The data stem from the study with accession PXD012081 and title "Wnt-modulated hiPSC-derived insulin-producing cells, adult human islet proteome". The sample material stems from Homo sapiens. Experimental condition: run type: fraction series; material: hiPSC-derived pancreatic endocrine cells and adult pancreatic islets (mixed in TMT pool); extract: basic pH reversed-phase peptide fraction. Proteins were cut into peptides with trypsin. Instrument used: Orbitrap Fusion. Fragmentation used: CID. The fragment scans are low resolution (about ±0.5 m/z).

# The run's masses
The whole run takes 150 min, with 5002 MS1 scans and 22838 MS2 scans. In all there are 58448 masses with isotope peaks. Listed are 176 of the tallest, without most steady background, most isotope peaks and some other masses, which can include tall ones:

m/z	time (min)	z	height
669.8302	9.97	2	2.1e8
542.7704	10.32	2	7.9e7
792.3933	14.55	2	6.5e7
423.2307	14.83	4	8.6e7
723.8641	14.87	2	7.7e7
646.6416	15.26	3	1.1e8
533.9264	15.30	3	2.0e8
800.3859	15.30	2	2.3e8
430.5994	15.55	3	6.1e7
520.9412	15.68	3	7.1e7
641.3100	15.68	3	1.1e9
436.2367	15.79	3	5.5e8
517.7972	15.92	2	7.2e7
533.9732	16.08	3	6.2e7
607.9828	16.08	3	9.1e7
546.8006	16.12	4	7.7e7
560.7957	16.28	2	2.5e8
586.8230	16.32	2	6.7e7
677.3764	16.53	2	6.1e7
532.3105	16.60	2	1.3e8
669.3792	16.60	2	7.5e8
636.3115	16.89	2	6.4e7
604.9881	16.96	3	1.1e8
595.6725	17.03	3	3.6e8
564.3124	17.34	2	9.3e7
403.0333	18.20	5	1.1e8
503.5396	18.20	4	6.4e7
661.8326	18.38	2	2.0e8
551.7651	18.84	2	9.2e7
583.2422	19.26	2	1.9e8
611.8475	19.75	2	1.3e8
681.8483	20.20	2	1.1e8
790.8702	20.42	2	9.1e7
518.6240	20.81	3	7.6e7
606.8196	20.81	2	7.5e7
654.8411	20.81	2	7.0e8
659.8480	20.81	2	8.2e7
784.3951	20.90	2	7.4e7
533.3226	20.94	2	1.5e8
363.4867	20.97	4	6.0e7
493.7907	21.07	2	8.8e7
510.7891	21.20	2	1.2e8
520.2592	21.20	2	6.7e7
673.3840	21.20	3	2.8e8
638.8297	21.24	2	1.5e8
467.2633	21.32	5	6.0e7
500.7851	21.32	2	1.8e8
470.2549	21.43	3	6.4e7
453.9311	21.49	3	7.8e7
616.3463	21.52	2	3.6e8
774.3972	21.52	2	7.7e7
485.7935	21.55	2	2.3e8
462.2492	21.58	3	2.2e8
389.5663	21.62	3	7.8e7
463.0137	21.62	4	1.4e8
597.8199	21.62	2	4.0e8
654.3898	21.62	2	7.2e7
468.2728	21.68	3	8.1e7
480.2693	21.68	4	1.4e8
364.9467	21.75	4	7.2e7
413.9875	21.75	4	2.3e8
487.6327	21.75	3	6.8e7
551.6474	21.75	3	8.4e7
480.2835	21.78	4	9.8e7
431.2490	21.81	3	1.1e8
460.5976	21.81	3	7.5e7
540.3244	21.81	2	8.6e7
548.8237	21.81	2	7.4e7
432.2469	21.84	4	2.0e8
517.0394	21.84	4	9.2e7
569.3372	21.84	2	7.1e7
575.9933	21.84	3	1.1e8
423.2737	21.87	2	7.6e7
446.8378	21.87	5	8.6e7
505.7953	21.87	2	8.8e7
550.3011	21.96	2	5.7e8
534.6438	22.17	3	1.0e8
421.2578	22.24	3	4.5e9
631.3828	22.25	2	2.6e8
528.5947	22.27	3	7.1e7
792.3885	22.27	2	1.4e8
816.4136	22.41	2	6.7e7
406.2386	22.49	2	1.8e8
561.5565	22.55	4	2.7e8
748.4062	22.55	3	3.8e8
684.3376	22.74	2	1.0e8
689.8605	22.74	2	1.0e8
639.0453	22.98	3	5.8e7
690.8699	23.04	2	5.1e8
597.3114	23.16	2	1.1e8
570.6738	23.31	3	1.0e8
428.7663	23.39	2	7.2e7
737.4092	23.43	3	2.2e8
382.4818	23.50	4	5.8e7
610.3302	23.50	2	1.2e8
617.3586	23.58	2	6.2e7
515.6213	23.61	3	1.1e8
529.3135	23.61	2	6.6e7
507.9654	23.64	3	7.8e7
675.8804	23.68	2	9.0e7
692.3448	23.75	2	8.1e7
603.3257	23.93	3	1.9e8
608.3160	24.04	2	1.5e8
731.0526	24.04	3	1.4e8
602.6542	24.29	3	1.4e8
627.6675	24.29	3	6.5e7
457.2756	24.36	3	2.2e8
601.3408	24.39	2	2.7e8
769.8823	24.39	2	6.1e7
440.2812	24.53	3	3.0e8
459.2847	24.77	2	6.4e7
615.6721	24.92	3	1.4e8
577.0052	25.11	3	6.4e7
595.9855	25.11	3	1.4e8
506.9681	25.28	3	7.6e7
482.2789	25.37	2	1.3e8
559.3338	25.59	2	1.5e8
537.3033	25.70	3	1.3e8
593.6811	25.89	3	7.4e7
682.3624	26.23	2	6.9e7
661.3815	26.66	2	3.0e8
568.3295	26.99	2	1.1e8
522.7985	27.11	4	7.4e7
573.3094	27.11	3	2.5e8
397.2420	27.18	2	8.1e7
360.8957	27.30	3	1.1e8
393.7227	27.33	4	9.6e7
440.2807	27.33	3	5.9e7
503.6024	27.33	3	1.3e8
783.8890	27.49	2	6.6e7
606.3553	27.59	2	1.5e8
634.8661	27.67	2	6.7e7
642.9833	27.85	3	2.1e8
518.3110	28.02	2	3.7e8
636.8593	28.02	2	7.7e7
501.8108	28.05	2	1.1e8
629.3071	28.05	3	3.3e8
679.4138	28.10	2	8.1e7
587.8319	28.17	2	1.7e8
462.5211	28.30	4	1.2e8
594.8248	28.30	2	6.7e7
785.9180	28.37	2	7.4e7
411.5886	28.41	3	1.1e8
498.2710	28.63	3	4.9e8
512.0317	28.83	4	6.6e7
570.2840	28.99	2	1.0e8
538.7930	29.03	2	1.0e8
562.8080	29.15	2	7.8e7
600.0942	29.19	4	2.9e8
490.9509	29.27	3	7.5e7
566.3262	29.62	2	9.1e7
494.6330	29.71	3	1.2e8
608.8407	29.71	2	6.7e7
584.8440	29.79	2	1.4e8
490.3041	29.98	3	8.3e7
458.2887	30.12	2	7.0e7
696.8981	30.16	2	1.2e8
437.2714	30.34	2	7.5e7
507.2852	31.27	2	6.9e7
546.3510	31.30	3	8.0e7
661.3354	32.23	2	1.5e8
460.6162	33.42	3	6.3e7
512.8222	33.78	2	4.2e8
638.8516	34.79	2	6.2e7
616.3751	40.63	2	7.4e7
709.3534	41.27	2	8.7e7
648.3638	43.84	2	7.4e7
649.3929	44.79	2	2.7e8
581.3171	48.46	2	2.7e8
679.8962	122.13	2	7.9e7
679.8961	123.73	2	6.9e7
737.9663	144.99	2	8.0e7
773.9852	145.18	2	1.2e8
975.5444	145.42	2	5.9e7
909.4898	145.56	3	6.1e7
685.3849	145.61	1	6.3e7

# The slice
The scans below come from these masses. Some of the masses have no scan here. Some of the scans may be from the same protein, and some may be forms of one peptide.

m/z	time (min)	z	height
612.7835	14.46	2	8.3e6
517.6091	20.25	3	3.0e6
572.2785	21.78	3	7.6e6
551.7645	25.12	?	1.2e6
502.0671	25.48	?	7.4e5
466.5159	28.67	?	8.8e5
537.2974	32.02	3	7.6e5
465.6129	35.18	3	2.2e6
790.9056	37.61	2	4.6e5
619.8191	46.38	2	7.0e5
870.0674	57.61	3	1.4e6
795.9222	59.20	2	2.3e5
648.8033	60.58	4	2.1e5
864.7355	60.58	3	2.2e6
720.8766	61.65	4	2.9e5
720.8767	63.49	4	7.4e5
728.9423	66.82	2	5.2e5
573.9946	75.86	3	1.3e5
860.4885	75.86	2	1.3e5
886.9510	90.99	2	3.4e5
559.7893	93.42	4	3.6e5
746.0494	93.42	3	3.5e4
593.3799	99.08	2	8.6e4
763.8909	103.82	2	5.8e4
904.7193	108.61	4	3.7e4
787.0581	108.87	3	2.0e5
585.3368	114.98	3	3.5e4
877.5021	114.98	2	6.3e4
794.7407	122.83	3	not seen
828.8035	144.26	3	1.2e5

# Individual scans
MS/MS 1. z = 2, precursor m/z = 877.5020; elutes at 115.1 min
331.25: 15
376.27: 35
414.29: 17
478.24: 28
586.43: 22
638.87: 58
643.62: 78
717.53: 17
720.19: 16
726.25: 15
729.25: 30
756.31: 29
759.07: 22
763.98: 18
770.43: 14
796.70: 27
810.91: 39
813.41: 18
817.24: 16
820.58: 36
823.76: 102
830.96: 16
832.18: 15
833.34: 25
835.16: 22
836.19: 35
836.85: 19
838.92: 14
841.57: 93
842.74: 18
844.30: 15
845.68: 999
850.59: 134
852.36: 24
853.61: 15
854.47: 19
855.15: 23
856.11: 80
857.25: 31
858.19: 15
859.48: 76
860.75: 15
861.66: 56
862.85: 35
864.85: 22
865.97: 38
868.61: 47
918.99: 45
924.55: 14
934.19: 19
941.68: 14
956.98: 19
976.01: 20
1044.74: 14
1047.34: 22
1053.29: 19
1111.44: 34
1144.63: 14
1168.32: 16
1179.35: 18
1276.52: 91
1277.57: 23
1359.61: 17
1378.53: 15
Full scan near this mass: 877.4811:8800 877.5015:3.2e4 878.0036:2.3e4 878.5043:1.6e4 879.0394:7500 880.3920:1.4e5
Annotation:
ion	m/z
y_1	376.27
b_2	478.24
y_3	586.43
y_9^2+	638.87
y_4	643.62
y_5	756.31
p-H2O^2+	868.61
b_7	1111.44
y_9	1276.52
y_9 isotope	1277.57
Best hit: (tmt)-TM(ox)PPYYLGPLK(tmt) (0.90)

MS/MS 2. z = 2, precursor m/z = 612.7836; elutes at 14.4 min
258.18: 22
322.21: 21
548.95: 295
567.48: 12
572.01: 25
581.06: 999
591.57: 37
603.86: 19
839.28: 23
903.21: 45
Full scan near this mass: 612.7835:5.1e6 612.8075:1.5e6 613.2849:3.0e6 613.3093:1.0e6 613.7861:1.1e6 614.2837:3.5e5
Annotation:
ion	m/z
y_2	322.21
b_5	903.21
Best hit: (tmt)-M(ox)AYYEM(ox)R (0.60)

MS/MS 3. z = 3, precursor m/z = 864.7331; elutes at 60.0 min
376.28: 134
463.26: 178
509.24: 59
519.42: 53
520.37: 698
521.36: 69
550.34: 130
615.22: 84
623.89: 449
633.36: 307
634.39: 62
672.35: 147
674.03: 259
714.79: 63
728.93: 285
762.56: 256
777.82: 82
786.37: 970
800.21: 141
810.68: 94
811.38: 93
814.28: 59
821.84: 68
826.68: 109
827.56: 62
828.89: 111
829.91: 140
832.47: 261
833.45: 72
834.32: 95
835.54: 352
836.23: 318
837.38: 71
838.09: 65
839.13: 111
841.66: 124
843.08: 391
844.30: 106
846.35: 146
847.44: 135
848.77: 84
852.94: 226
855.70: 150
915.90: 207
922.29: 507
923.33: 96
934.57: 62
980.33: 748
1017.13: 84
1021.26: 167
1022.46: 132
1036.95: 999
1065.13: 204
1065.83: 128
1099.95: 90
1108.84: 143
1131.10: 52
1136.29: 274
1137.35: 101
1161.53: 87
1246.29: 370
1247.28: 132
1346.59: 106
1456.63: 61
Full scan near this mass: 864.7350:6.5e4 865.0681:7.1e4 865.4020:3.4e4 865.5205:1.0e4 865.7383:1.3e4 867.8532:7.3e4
Annotation:
ion	m/z
y_1	376.28
y_2	463.26
b_7^2+	509.24
y_3	520.37
y_3 isotope	521.36
b_9^2+	623.89
y_4	633.36
y_4 isotope	634.39
b_10^2+	672.35
y_10^2+	674.03
b_11^2+	728.93
y_5	762.56
b_12^2+	786.37
b_13^2+	835.54
y_13^2+	846.35
b_14^2+	915.90
y_6	922.29
y_6 isotope	923.33
b_15^2+	980.33
b_7	1017.13
y_7	1021.26
y_7 isotope	1022.46
b_16^2+	1036.95
b_17^2+	1065.83
b_18-H2O^2+	1099.95
b_18^2+	1108.84
b_8	1131.10
y_8	1136.29
y_8 isotope	1137.35
b_9	1246.29
b_9 isotope	1247.28
y_10	1346.59
b_11	1456.63
Best hit: (tmt)-HTGC(cam)C(cam)GDNDPIDVC(cam)EIGSK(tmt) (0.99)

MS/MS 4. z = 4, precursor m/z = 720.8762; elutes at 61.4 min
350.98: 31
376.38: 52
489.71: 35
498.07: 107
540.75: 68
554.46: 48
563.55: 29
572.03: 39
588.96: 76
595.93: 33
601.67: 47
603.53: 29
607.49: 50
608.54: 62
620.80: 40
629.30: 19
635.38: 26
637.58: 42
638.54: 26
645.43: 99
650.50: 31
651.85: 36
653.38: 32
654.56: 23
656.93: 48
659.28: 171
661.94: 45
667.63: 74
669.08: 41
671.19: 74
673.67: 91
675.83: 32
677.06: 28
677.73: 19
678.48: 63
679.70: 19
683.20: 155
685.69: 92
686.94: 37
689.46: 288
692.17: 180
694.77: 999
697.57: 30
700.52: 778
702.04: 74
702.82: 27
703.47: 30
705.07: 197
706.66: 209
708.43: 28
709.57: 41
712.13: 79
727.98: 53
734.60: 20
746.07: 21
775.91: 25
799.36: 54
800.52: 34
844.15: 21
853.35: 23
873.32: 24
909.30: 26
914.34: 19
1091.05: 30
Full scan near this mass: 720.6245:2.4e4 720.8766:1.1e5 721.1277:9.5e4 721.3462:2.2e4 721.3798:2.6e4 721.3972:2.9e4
Annotation:
ion	m/z
y_1	376.38
b_4^2+	498.07
y_3	603.53
b_7^2+	683.20
b_13^3+	694.77
y_4	700.52
y_10-H2O^2+	706.66
Best hit: (tmt)-K(tmt)YEDIC(cam)PSTHNM(diox)DVPNIK(tmt) (0.85)

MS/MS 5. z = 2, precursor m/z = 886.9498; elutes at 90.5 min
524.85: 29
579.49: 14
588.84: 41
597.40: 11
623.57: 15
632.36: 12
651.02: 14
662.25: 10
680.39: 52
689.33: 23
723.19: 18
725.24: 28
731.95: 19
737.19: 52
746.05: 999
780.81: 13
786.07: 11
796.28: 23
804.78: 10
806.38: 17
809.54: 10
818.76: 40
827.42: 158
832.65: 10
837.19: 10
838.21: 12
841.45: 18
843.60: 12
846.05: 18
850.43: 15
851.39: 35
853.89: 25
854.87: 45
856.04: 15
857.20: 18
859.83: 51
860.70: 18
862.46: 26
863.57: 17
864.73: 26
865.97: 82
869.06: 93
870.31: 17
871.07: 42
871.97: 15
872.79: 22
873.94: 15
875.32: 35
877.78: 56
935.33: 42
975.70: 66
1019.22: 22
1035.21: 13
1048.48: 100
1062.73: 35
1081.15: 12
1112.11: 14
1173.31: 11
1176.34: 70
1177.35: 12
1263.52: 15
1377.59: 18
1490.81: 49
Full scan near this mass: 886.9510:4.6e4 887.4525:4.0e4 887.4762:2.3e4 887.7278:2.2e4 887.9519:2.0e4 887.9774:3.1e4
Annotation:
ion	m/z
y_6	725.24
p-H2O^2+	877.78
b_6	935.33
b_7	1048.48
b_8	1176.34
b_8 isotope	1177.35
b_11	1490.81
Best hit: (tmt)-LM(ox)TTNEIQSNIYT (0.90)

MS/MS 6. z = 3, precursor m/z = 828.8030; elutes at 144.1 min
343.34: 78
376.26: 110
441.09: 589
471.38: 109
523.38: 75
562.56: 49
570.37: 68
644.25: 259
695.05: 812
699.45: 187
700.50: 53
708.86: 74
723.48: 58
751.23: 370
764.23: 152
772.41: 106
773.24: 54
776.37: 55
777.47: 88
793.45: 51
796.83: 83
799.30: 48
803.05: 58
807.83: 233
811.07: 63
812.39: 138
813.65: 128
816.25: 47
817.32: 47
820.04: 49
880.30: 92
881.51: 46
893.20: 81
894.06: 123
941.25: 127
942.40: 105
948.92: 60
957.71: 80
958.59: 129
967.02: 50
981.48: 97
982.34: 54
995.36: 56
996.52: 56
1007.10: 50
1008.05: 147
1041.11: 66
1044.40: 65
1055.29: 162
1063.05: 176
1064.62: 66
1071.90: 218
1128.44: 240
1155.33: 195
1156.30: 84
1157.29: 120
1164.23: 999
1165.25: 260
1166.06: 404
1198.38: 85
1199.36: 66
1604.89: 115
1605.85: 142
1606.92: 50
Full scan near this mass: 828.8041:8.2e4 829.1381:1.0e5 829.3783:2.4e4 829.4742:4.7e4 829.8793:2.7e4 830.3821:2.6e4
Annotation:
ion	m/z
b_1	343.34
y_1	376.26
y_3^2+	441.09
b_2	471.38
y_2	523.38
y_5^2+	562.56
b_3	570.37
y_6^2+	644.25
b_4	699.45
b_4 isotope	700.50
y_8^2+	772.41
b_11^2+	803.05
b_5	812.39
b_12^2+	981.48
b_13^2+	1055.29
y_13-NH3^2+ or y_13-H2O^2+	1063.05
y_13^2+	1071.90
b_11	1604.89
b_11 isotope	1605.85
Best hit: (tmt)-LQVELEQEYQDK(tmt)FK(tmt) (0.99)

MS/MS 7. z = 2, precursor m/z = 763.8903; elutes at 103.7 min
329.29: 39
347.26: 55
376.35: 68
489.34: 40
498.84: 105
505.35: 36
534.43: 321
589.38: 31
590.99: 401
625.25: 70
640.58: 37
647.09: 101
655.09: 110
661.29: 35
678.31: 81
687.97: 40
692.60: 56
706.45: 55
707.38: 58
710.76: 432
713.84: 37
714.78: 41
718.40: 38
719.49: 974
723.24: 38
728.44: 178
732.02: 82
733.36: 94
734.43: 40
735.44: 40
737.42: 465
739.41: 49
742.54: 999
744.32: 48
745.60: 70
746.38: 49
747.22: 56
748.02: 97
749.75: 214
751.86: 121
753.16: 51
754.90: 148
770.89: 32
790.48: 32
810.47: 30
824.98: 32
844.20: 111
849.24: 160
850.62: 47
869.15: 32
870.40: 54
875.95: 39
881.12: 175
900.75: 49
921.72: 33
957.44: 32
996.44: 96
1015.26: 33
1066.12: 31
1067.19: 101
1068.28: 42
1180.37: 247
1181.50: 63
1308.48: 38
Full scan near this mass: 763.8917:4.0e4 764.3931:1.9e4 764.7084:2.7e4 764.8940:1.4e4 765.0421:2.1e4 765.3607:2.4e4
Annotation:
ion	m/z
y_6	678.31
b_5-H2O	732.02
b_5-NH3	733.36
b_5-NH3 isotope	734.43
p-H2O^2+	754.90
b_6	849.24
b_7	996.44
b_8	1067.19
b_8 isotope	1068.28
b_9	1180.37
b_9 isotope	1181.50
b_10	1308.48
Best hit: (tmt)-FQSSAVM(ox)ALQEA (0.85)

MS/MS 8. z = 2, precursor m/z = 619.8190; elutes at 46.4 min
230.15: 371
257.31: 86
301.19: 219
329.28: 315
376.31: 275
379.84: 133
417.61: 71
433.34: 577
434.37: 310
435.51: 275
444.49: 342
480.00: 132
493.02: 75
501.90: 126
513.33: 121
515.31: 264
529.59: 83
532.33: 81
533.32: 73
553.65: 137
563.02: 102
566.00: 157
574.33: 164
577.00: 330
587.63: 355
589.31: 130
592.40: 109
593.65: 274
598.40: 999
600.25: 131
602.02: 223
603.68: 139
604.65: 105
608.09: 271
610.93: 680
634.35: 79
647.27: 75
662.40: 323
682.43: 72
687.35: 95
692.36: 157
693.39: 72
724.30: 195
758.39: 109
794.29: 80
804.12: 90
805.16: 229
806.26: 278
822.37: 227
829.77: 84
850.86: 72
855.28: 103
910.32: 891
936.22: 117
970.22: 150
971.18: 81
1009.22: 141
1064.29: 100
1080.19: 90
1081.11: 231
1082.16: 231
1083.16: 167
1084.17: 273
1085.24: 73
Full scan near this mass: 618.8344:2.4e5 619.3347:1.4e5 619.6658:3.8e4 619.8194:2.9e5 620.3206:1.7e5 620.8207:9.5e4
Annotation:
ion	m/z
a_1	301.19
b_1	329.28
b_2	515.31
p-H2O^2+	610.93
a_3	634.35
b_3	662.40
y_5	724.30
b_4	822.37
y_6	910.32
Best hit: (tmt)-VWFC(cam)NQR (0.99)

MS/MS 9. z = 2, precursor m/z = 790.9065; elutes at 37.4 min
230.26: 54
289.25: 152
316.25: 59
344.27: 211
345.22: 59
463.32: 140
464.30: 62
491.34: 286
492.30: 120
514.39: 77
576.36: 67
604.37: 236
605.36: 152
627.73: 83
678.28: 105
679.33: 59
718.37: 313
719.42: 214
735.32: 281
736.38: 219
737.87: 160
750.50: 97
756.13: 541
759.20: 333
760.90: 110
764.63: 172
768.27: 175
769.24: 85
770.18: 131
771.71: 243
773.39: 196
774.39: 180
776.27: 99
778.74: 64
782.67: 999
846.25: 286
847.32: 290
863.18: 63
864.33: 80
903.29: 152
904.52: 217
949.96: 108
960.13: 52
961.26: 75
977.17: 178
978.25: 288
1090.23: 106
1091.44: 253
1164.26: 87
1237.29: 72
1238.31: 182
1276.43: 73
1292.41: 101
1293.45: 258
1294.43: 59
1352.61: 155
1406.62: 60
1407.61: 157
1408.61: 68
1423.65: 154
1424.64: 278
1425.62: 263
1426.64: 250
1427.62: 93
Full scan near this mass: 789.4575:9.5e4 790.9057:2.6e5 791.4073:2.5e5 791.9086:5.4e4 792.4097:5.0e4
Annotation:
ion	m/z
y_2	289.25
a_1	316.25
b_1	344.27
a_2	463.32
b_2	491.34
b_2 isotope	492.30
a_3	576.36
b_3	604.37
y_5	678.28
y_5 isotope	679.33
b_4	718.37
y_6	735.32
b_5 or y_7-NH3	846.25
y_7	863.18
b_6	903.29
b_10	1406.62
Best hit: (tmt)-NFINQGPYENR (0.99)

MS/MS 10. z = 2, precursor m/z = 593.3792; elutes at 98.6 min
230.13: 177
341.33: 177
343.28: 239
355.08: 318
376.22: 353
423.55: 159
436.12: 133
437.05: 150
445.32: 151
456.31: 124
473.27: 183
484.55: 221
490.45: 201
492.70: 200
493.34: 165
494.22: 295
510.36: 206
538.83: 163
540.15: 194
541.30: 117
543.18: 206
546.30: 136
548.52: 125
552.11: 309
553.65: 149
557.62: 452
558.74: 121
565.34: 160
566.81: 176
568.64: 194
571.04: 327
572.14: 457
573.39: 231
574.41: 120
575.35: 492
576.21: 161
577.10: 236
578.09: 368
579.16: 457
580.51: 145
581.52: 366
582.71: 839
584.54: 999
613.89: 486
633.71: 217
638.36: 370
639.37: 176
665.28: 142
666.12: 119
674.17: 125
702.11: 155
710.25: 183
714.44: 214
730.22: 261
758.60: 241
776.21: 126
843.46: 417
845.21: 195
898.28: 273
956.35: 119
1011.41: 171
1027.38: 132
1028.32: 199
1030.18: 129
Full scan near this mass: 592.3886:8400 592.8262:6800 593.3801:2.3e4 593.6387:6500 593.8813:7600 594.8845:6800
Annotation:
ion	m/z
b_1	343.28
b_2	456.31
b_3	543.18
p-H2O^2+	584.54
b_5	714.44
y_7	730.22
y_8	843.46
b_8	1011.41
Best hit: (tmt)-LLSGNLALR (0.65)

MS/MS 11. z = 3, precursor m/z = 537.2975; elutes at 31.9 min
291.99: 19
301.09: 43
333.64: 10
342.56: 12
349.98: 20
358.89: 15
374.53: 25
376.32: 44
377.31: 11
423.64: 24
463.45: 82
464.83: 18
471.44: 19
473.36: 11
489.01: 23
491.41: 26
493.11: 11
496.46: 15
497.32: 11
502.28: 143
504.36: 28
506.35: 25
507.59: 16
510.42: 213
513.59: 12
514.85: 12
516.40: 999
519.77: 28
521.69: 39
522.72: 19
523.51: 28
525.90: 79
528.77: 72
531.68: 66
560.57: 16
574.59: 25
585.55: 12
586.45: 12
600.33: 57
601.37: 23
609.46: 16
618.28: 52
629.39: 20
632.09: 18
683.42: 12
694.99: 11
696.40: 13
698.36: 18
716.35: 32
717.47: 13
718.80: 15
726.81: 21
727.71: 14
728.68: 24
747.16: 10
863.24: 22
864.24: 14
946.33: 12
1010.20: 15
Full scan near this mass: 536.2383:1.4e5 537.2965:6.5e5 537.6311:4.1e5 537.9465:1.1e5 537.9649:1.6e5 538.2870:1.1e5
Annotation:
ion	m/z
y_1	376.32
y_1 isotope	377.31
y_2	463.45
y_6^2+	491.41
b_8^2+	574.59
y_3	600.33
b_5	716.35
b_5 isotope	717.47
Best hit: (tmt)-TALNSFM(ox)HSK(tmt) (0.98)

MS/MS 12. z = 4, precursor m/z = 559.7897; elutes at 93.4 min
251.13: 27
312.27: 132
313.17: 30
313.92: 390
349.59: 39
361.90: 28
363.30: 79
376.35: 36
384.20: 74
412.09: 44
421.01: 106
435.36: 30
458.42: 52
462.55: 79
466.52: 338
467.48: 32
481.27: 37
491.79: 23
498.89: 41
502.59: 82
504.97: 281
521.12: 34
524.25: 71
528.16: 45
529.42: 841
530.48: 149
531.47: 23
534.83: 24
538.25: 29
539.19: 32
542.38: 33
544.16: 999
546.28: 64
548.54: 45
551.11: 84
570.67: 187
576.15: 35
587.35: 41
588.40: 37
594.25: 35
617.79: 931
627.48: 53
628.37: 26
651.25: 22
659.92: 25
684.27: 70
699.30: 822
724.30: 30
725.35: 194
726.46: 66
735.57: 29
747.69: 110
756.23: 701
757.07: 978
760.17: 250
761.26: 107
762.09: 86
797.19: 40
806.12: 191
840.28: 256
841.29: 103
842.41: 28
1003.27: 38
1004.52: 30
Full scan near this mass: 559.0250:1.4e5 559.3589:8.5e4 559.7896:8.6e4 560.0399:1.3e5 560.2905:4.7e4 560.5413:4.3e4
Annotation:
ion	m/z
y_2	312.27
b_4^2+	313.92
b_6^2+	421.01
b_2	458.42
y_10^3+	466.52
y_11^3+	504.97
b_3	529.42
b_3 isotope	530.48
y_8^2+	544.16
y_9^2+	617.79
y_10^2+	699.30
b_5	725.35
b_5 isotope	726.46
b_10^2+	735.57
y_11-H2O^2+ or y_11-NH3^2+	747.69
y_11^2+	756.23
y_12^2+	806.12
b_6	840.28
b_6 isotope	841.29
Best hit: (tmt)-LDAPVDYFYRPETQHR (0.99)

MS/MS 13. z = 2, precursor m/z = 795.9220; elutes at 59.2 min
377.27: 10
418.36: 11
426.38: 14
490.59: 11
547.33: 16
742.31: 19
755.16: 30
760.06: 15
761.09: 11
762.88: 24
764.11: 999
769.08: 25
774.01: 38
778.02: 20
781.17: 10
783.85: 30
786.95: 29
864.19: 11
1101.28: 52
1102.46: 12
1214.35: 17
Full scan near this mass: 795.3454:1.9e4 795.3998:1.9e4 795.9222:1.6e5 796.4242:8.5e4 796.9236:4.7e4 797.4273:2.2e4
Annotation:
ion	m/z
b_1	377.27
y_4	418.36
y_5	547.33
p-H2O^2+	786.95
Best hit: (tmt)-M(ox)LPTLGGEEGVSR (0.90)

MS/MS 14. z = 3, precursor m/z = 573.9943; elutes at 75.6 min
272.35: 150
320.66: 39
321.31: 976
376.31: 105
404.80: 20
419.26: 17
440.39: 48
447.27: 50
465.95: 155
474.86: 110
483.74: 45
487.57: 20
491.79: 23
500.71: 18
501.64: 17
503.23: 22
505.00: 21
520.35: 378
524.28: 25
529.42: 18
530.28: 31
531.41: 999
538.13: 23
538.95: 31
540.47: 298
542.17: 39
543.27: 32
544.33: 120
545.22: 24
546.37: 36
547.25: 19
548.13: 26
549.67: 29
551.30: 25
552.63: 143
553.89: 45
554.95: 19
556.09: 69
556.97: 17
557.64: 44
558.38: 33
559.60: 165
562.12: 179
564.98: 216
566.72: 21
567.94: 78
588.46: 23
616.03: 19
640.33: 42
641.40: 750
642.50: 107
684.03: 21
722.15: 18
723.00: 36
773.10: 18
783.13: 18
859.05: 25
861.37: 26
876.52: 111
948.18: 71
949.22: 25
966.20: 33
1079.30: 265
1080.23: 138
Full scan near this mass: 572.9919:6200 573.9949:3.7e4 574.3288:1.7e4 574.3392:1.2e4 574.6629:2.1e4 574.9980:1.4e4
Annotation:
ion	m/z
y_4^2+	321.31
y_1	376.31
b_7^2+	440.39
y_2	447.27
b_8-H2O^2+	474.86
b_8^2+	483.74
b_9-H2O^2+	531.41
b_9^2+	540.47
y_3	544.33
y_3 isotope	545.22
y_8^2+	546.37
y_4	641.40
y_4 isotope	642.50
b_7-H2O	861.37
Best hit: (tmt)-GDGGLYSSLPPAK(tmt) (0.99)

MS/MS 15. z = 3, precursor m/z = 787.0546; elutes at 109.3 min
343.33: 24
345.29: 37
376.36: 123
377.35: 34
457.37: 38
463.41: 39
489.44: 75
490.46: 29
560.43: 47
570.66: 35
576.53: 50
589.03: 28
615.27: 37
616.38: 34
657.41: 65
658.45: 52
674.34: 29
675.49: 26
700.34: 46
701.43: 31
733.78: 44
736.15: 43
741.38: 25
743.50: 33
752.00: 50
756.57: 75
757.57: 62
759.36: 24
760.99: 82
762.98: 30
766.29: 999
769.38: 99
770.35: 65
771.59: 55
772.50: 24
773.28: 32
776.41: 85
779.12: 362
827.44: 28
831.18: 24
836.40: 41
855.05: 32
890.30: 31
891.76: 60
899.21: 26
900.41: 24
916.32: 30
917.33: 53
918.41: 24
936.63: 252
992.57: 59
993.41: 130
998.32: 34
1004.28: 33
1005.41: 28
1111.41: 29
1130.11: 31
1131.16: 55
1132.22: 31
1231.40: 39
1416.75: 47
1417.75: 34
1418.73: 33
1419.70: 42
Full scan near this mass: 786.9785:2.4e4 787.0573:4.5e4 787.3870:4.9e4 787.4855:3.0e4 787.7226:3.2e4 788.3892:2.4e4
Annotation:
ion	m/z
y_1	376.36
y_1 isotope	377.35
y_2	489.44
y_2 isotope	490.46
y_3	560.43
b_5	700.34
a_6	769.38
y_5	776.41
b_17^2+	992.57
Best hit: (ac)-M(ox)ERPQPDSMPQDLSEALK(tmt) (0.90) / (ac)-MERPQPDSM(ox)PQDLSEALK(tmt) (0.10)

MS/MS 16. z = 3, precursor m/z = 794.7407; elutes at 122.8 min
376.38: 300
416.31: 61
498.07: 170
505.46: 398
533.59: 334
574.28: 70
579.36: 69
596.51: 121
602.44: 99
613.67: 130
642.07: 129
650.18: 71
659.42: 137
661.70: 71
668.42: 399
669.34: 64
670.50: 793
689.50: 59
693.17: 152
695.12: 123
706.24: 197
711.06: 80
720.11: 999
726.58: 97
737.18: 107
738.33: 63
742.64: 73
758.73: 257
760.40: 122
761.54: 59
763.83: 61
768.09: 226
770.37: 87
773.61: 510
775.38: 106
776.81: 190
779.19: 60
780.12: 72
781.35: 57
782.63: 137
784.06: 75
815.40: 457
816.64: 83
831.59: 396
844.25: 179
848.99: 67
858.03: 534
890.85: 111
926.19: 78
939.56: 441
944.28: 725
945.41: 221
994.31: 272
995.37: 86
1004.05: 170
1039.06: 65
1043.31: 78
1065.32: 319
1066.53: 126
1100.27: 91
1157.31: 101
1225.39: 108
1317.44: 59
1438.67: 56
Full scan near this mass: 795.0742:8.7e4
Annotation:
ion	m/z
y_1	376.38
b_8^2+	498.07
y_2	505.46
b_9^2+	533.59
a_4	574.28
y_8^2+	579.36
b_4	602.44
b_10^2+	613.67
b_11^2+	642.07
y_9^2+	659.42
y_3	668.42
y_3 isotope	669.34
b_12^2+	670.50
b_5	689.50
y_10^2+	695.12
b_13-H2O^2+	711.06
b_13^2+	720.11
b_6	760.40
b_6 isotope	761.54
b_14-H2O^2+	775.38
y_11^2+	776.81
y_4	815.40
b_7	831.59
b_15-H2O^2+	848.99
b_15^2+	858.03
y_14^2+	890.85
b_16^2+	939.56
y_5	944.28
y_5 isotope	945.41
b_17^2+	1004.05
b_10	1225.39
y_9	1317.44
b_13	1438.67
Best hit: (tmt)-TASLSAAYAC(cam)GGVEFYEK(tmt) (0.99)

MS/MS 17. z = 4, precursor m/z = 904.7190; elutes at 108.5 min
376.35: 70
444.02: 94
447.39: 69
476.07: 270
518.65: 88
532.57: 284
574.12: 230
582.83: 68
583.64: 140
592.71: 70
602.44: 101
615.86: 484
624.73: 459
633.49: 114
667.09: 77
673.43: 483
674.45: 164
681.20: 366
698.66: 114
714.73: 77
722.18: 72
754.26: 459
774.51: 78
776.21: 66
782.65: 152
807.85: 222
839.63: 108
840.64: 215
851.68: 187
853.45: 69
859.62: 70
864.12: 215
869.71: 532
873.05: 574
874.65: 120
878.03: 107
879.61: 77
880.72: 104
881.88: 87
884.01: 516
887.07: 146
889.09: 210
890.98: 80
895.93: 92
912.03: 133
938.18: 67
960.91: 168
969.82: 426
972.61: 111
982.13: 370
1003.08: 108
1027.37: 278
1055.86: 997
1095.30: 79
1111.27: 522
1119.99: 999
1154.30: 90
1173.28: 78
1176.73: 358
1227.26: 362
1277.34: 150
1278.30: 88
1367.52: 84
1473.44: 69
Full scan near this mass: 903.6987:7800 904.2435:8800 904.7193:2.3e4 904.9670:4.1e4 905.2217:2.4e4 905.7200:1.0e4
Annotation:
ion	m/z
y_1	376.35
y_2	447.39
b_6^2+	476.07
b_7^2+	532.57
b_8^2+	582.83
b_9^2+	633.49
y_4	673.43
y_4 isotope	674.45
y_10^2+	714.73
b_11^2+	754.26
b_12^2+ or b_19^3+	782.65
b_22^3+	912.03
y_15^2+	969.82
b_24^3+	982.13
y_16^2+	1027.37
y_17^2+	1055.86
b_18^2+	1095.30
y_18^2+	1119.99
b_19^2+	1173.28
y_21^2+	1277.34
b_22^2+	1367.52
Best hit: (tmt)-SFSM(ox)HDLTTIQGDEPVGQRPYQPLPEAK(tmt) (0.99)

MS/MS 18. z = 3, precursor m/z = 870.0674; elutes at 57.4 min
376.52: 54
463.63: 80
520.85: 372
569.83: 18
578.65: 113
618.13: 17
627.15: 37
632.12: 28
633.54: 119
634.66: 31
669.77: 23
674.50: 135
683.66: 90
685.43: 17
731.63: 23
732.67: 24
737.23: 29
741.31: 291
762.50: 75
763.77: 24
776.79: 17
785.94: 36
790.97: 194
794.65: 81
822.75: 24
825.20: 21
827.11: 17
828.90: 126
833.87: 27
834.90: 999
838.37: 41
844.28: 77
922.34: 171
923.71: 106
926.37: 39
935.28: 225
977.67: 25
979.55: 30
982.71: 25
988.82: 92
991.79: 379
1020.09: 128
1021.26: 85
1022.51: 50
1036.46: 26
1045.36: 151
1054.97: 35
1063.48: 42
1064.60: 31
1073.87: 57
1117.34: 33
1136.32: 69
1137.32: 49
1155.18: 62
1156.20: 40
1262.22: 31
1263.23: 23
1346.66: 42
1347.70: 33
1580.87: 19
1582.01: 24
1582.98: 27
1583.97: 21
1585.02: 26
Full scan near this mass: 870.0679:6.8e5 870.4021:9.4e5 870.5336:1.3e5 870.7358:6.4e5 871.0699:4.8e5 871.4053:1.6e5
Annotation: none made
Best hit: no reliable match

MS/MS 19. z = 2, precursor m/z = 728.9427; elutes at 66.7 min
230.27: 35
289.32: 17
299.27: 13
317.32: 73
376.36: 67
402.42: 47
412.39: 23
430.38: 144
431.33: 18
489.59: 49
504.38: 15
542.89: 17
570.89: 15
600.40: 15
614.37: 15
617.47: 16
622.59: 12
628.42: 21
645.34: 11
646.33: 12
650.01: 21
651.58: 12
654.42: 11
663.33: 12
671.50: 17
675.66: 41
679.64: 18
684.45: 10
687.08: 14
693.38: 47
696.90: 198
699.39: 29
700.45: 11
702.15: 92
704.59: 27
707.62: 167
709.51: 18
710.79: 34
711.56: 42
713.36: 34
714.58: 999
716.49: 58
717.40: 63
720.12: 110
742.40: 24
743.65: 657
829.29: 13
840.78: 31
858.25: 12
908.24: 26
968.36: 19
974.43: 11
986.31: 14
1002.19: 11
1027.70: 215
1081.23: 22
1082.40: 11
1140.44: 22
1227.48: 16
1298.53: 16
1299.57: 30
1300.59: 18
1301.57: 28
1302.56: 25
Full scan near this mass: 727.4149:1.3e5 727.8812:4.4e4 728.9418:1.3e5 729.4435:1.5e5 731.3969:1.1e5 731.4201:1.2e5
Annotation:
ion	m/z
b_1	317.32
y_1	376.36
a_2	402.42
b_2-H2O	412.39
b_2	430.38
b_2 isotope	431.33
y_2	489.59
b_4	628.42
y_4	714.58
p-H2O^2+	720.12
b_5	743.65
y_7	1027.70
Best hit: (tmt)-SLPTDPQLK(tmt) (0.99)

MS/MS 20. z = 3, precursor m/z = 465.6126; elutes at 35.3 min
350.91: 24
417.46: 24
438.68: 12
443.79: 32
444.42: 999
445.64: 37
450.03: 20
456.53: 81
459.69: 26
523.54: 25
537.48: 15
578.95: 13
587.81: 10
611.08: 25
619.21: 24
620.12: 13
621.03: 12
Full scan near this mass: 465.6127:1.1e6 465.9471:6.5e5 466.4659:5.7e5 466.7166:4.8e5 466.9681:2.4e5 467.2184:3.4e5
Annotation:
ion	m/z
b_2^2+	350.91
b_6^2+	611.08
Best hit: (tmt)-LK(tmt)PEFM(ox)R (0.90)

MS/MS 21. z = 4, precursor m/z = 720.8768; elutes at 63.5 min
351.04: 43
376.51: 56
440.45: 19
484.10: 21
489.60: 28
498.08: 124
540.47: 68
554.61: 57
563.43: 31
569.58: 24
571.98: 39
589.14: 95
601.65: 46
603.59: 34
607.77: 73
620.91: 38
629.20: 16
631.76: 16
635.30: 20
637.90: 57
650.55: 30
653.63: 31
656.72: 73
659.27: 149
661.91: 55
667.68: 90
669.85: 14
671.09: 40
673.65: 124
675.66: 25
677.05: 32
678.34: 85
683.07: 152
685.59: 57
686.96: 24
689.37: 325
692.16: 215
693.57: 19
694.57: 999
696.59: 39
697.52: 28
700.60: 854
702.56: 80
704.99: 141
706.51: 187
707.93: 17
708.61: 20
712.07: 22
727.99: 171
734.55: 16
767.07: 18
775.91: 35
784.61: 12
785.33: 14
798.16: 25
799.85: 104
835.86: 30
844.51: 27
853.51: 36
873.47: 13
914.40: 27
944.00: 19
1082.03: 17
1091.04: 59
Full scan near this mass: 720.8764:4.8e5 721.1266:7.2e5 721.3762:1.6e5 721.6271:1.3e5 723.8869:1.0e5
Annotation: none made
Best hit: unidentified

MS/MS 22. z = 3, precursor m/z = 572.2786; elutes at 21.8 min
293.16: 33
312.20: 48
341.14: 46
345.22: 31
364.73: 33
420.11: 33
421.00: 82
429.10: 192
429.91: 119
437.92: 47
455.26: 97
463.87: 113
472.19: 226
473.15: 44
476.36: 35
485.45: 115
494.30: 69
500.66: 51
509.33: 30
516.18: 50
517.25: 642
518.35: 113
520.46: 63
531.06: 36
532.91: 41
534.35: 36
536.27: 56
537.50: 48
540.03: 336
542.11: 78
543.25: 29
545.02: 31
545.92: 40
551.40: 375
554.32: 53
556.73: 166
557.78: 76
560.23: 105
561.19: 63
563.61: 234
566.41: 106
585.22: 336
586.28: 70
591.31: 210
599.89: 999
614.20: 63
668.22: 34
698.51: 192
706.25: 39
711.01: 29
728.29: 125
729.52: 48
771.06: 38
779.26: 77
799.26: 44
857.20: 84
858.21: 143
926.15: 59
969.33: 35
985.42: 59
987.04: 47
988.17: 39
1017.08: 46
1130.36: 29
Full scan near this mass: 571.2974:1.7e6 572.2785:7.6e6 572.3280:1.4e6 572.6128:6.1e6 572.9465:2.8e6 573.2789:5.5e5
Annotation:
ion	m/z
y_2	312.20
b_6^2+	429.10
y_3	472.19
y_3 isotope	473.15
y_7^2+	494.30
b_7^2+	509.33
b_3	517.25
b_3 isotope	518.35
y_8^2+	551.40
b_8-H2O^2+	556.73
y_4	585.22
y_9^2+	599.89
b_4	614.20
y_5 or y_11-H2O^2+	698.51
b_5	728.29
y_6	858.21
y_7-H2O	969.33
Best hit: (tmt)-ATDPNEC(cam)IIC(cam)HR (0.99)

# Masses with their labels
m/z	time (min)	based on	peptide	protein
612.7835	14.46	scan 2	(tmt)-M(ox)AYYEM(ox)R (uncertain)	CMAS, if the peptide is right
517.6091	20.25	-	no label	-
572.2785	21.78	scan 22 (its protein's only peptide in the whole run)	(tmt)-ATDPNEC(cam)IIC(cam)HR	SALL1 (rests on one peptide)
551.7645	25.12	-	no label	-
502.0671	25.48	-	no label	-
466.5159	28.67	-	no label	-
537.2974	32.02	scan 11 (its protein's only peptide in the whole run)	(tmt)-TALNSFM(ox)HSK(tmt)	NEMF (rests on one peptide)
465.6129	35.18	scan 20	(tmt)-LK(tmt)PEFM(ox)R	PLCB1 (or a close relative)
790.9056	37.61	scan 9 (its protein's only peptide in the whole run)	(tmt)-NFINQGPYENR	ATP6V1B1 (rests on one peptide)
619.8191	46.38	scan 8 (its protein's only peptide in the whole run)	(tmt)-VWFC(cam)NQR	POU4F1 (or a close relative) (rests on one peptide)
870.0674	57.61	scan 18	no label	-
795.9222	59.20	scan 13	(tmt)-M(ox)LPTLGGEEGVSR	GTF3C5
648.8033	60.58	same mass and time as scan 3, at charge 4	(tmt)-HTGC(cam)C(cam)GDNDPIDVC(cam)EIGSK(tmt)	PPA1
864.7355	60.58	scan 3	(tmt)-HTGC(cam)C(cam)GDNDPIDVC(cam)EIGSK(tmt)	PPA1
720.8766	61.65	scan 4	(tmt)-K(tmt)YEDIC(cam)PSTHNM(diox)DVPNIK(tmt)	EIF5A (or a close relative)
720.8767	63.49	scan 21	no label	-
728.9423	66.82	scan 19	(tmt)-SLPTDPQLK(tmt)	GRAMD4
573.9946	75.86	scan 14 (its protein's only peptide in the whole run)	(tmt)-GDGGLYSSLPPAK(tmt)	NGFR (rests on one peptide)
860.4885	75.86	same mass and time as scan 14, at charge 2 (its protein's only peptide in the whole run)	(tmt)-GDGGLYSSLPPAK(tmt)	NGFR (rests on one peptide)
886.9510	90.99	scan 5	(tmt)-LM(ox)TTNEIQSNIYT	PSMG1
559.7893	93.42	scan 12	(tmt)-LDAPVDYFYRPETQHR	GTF3C5
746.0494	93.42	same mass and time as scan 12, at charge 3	(tmt)-LDAPVDYFYRPETQHR	GTF3C5
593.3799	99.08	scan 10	(tmt)-LLSGNLALR (uncertain)	TMEM177, if the peptide is right
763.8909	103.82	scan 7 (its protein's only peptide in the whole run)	(tmt)-FQSSAVM(ox)ALQEA	H3C1 (or a close relative) (rests on one peptide)
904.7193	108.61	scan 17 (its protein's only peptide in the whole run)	(tmt)-SFSM(ox)HDLTTIQGDEPVGQRPYQPLPEAK(tmt)	REEP3 (rests on one peptide)
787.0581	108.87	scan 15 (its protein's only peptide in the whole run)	(ac)-M(ox)ERPQPDSMPQDLSEALK(tmt) (site uncertain)	HMOX1 (rests on one peptide)
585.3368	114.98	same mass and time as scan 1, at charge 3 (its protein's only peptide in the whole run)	(tmt)-TM(ox)PPYYLGPLK(tmt)	INTS6 (rests on one peptide)
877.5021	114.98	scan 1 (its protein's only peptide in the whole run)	(tmt)-TM(ox)PPYYLGPLK(tmt)	INTS6 (rests on one peptide)
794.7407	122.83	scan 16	(tmt)-TASLSAAYAC(cam)GGVEFYEK(tmt)	TMEM177
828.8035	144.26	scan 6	(tmt)-LQVELEQEYQDK(tmt)FK(tmt)	PLCB1

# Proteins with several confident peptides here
- Scans 6 and 20: 2 peptides of 1-phosphatidylinositol 4,5-bisphosphate phosphodiesterase beta-1 (PLCB1, Q9NQ66). These scans cover residues 650-656 and 1142-1155 of its 1216 residues. 1 of the peptides could also come from a close relative.
- Scans 12 and 13: 2 peptides of General transcription factor 3C polypeptide 5 (GTF3C5, Q9Y5Q8). These scans cover residues 39-51 and 176-191 of its 519 residues.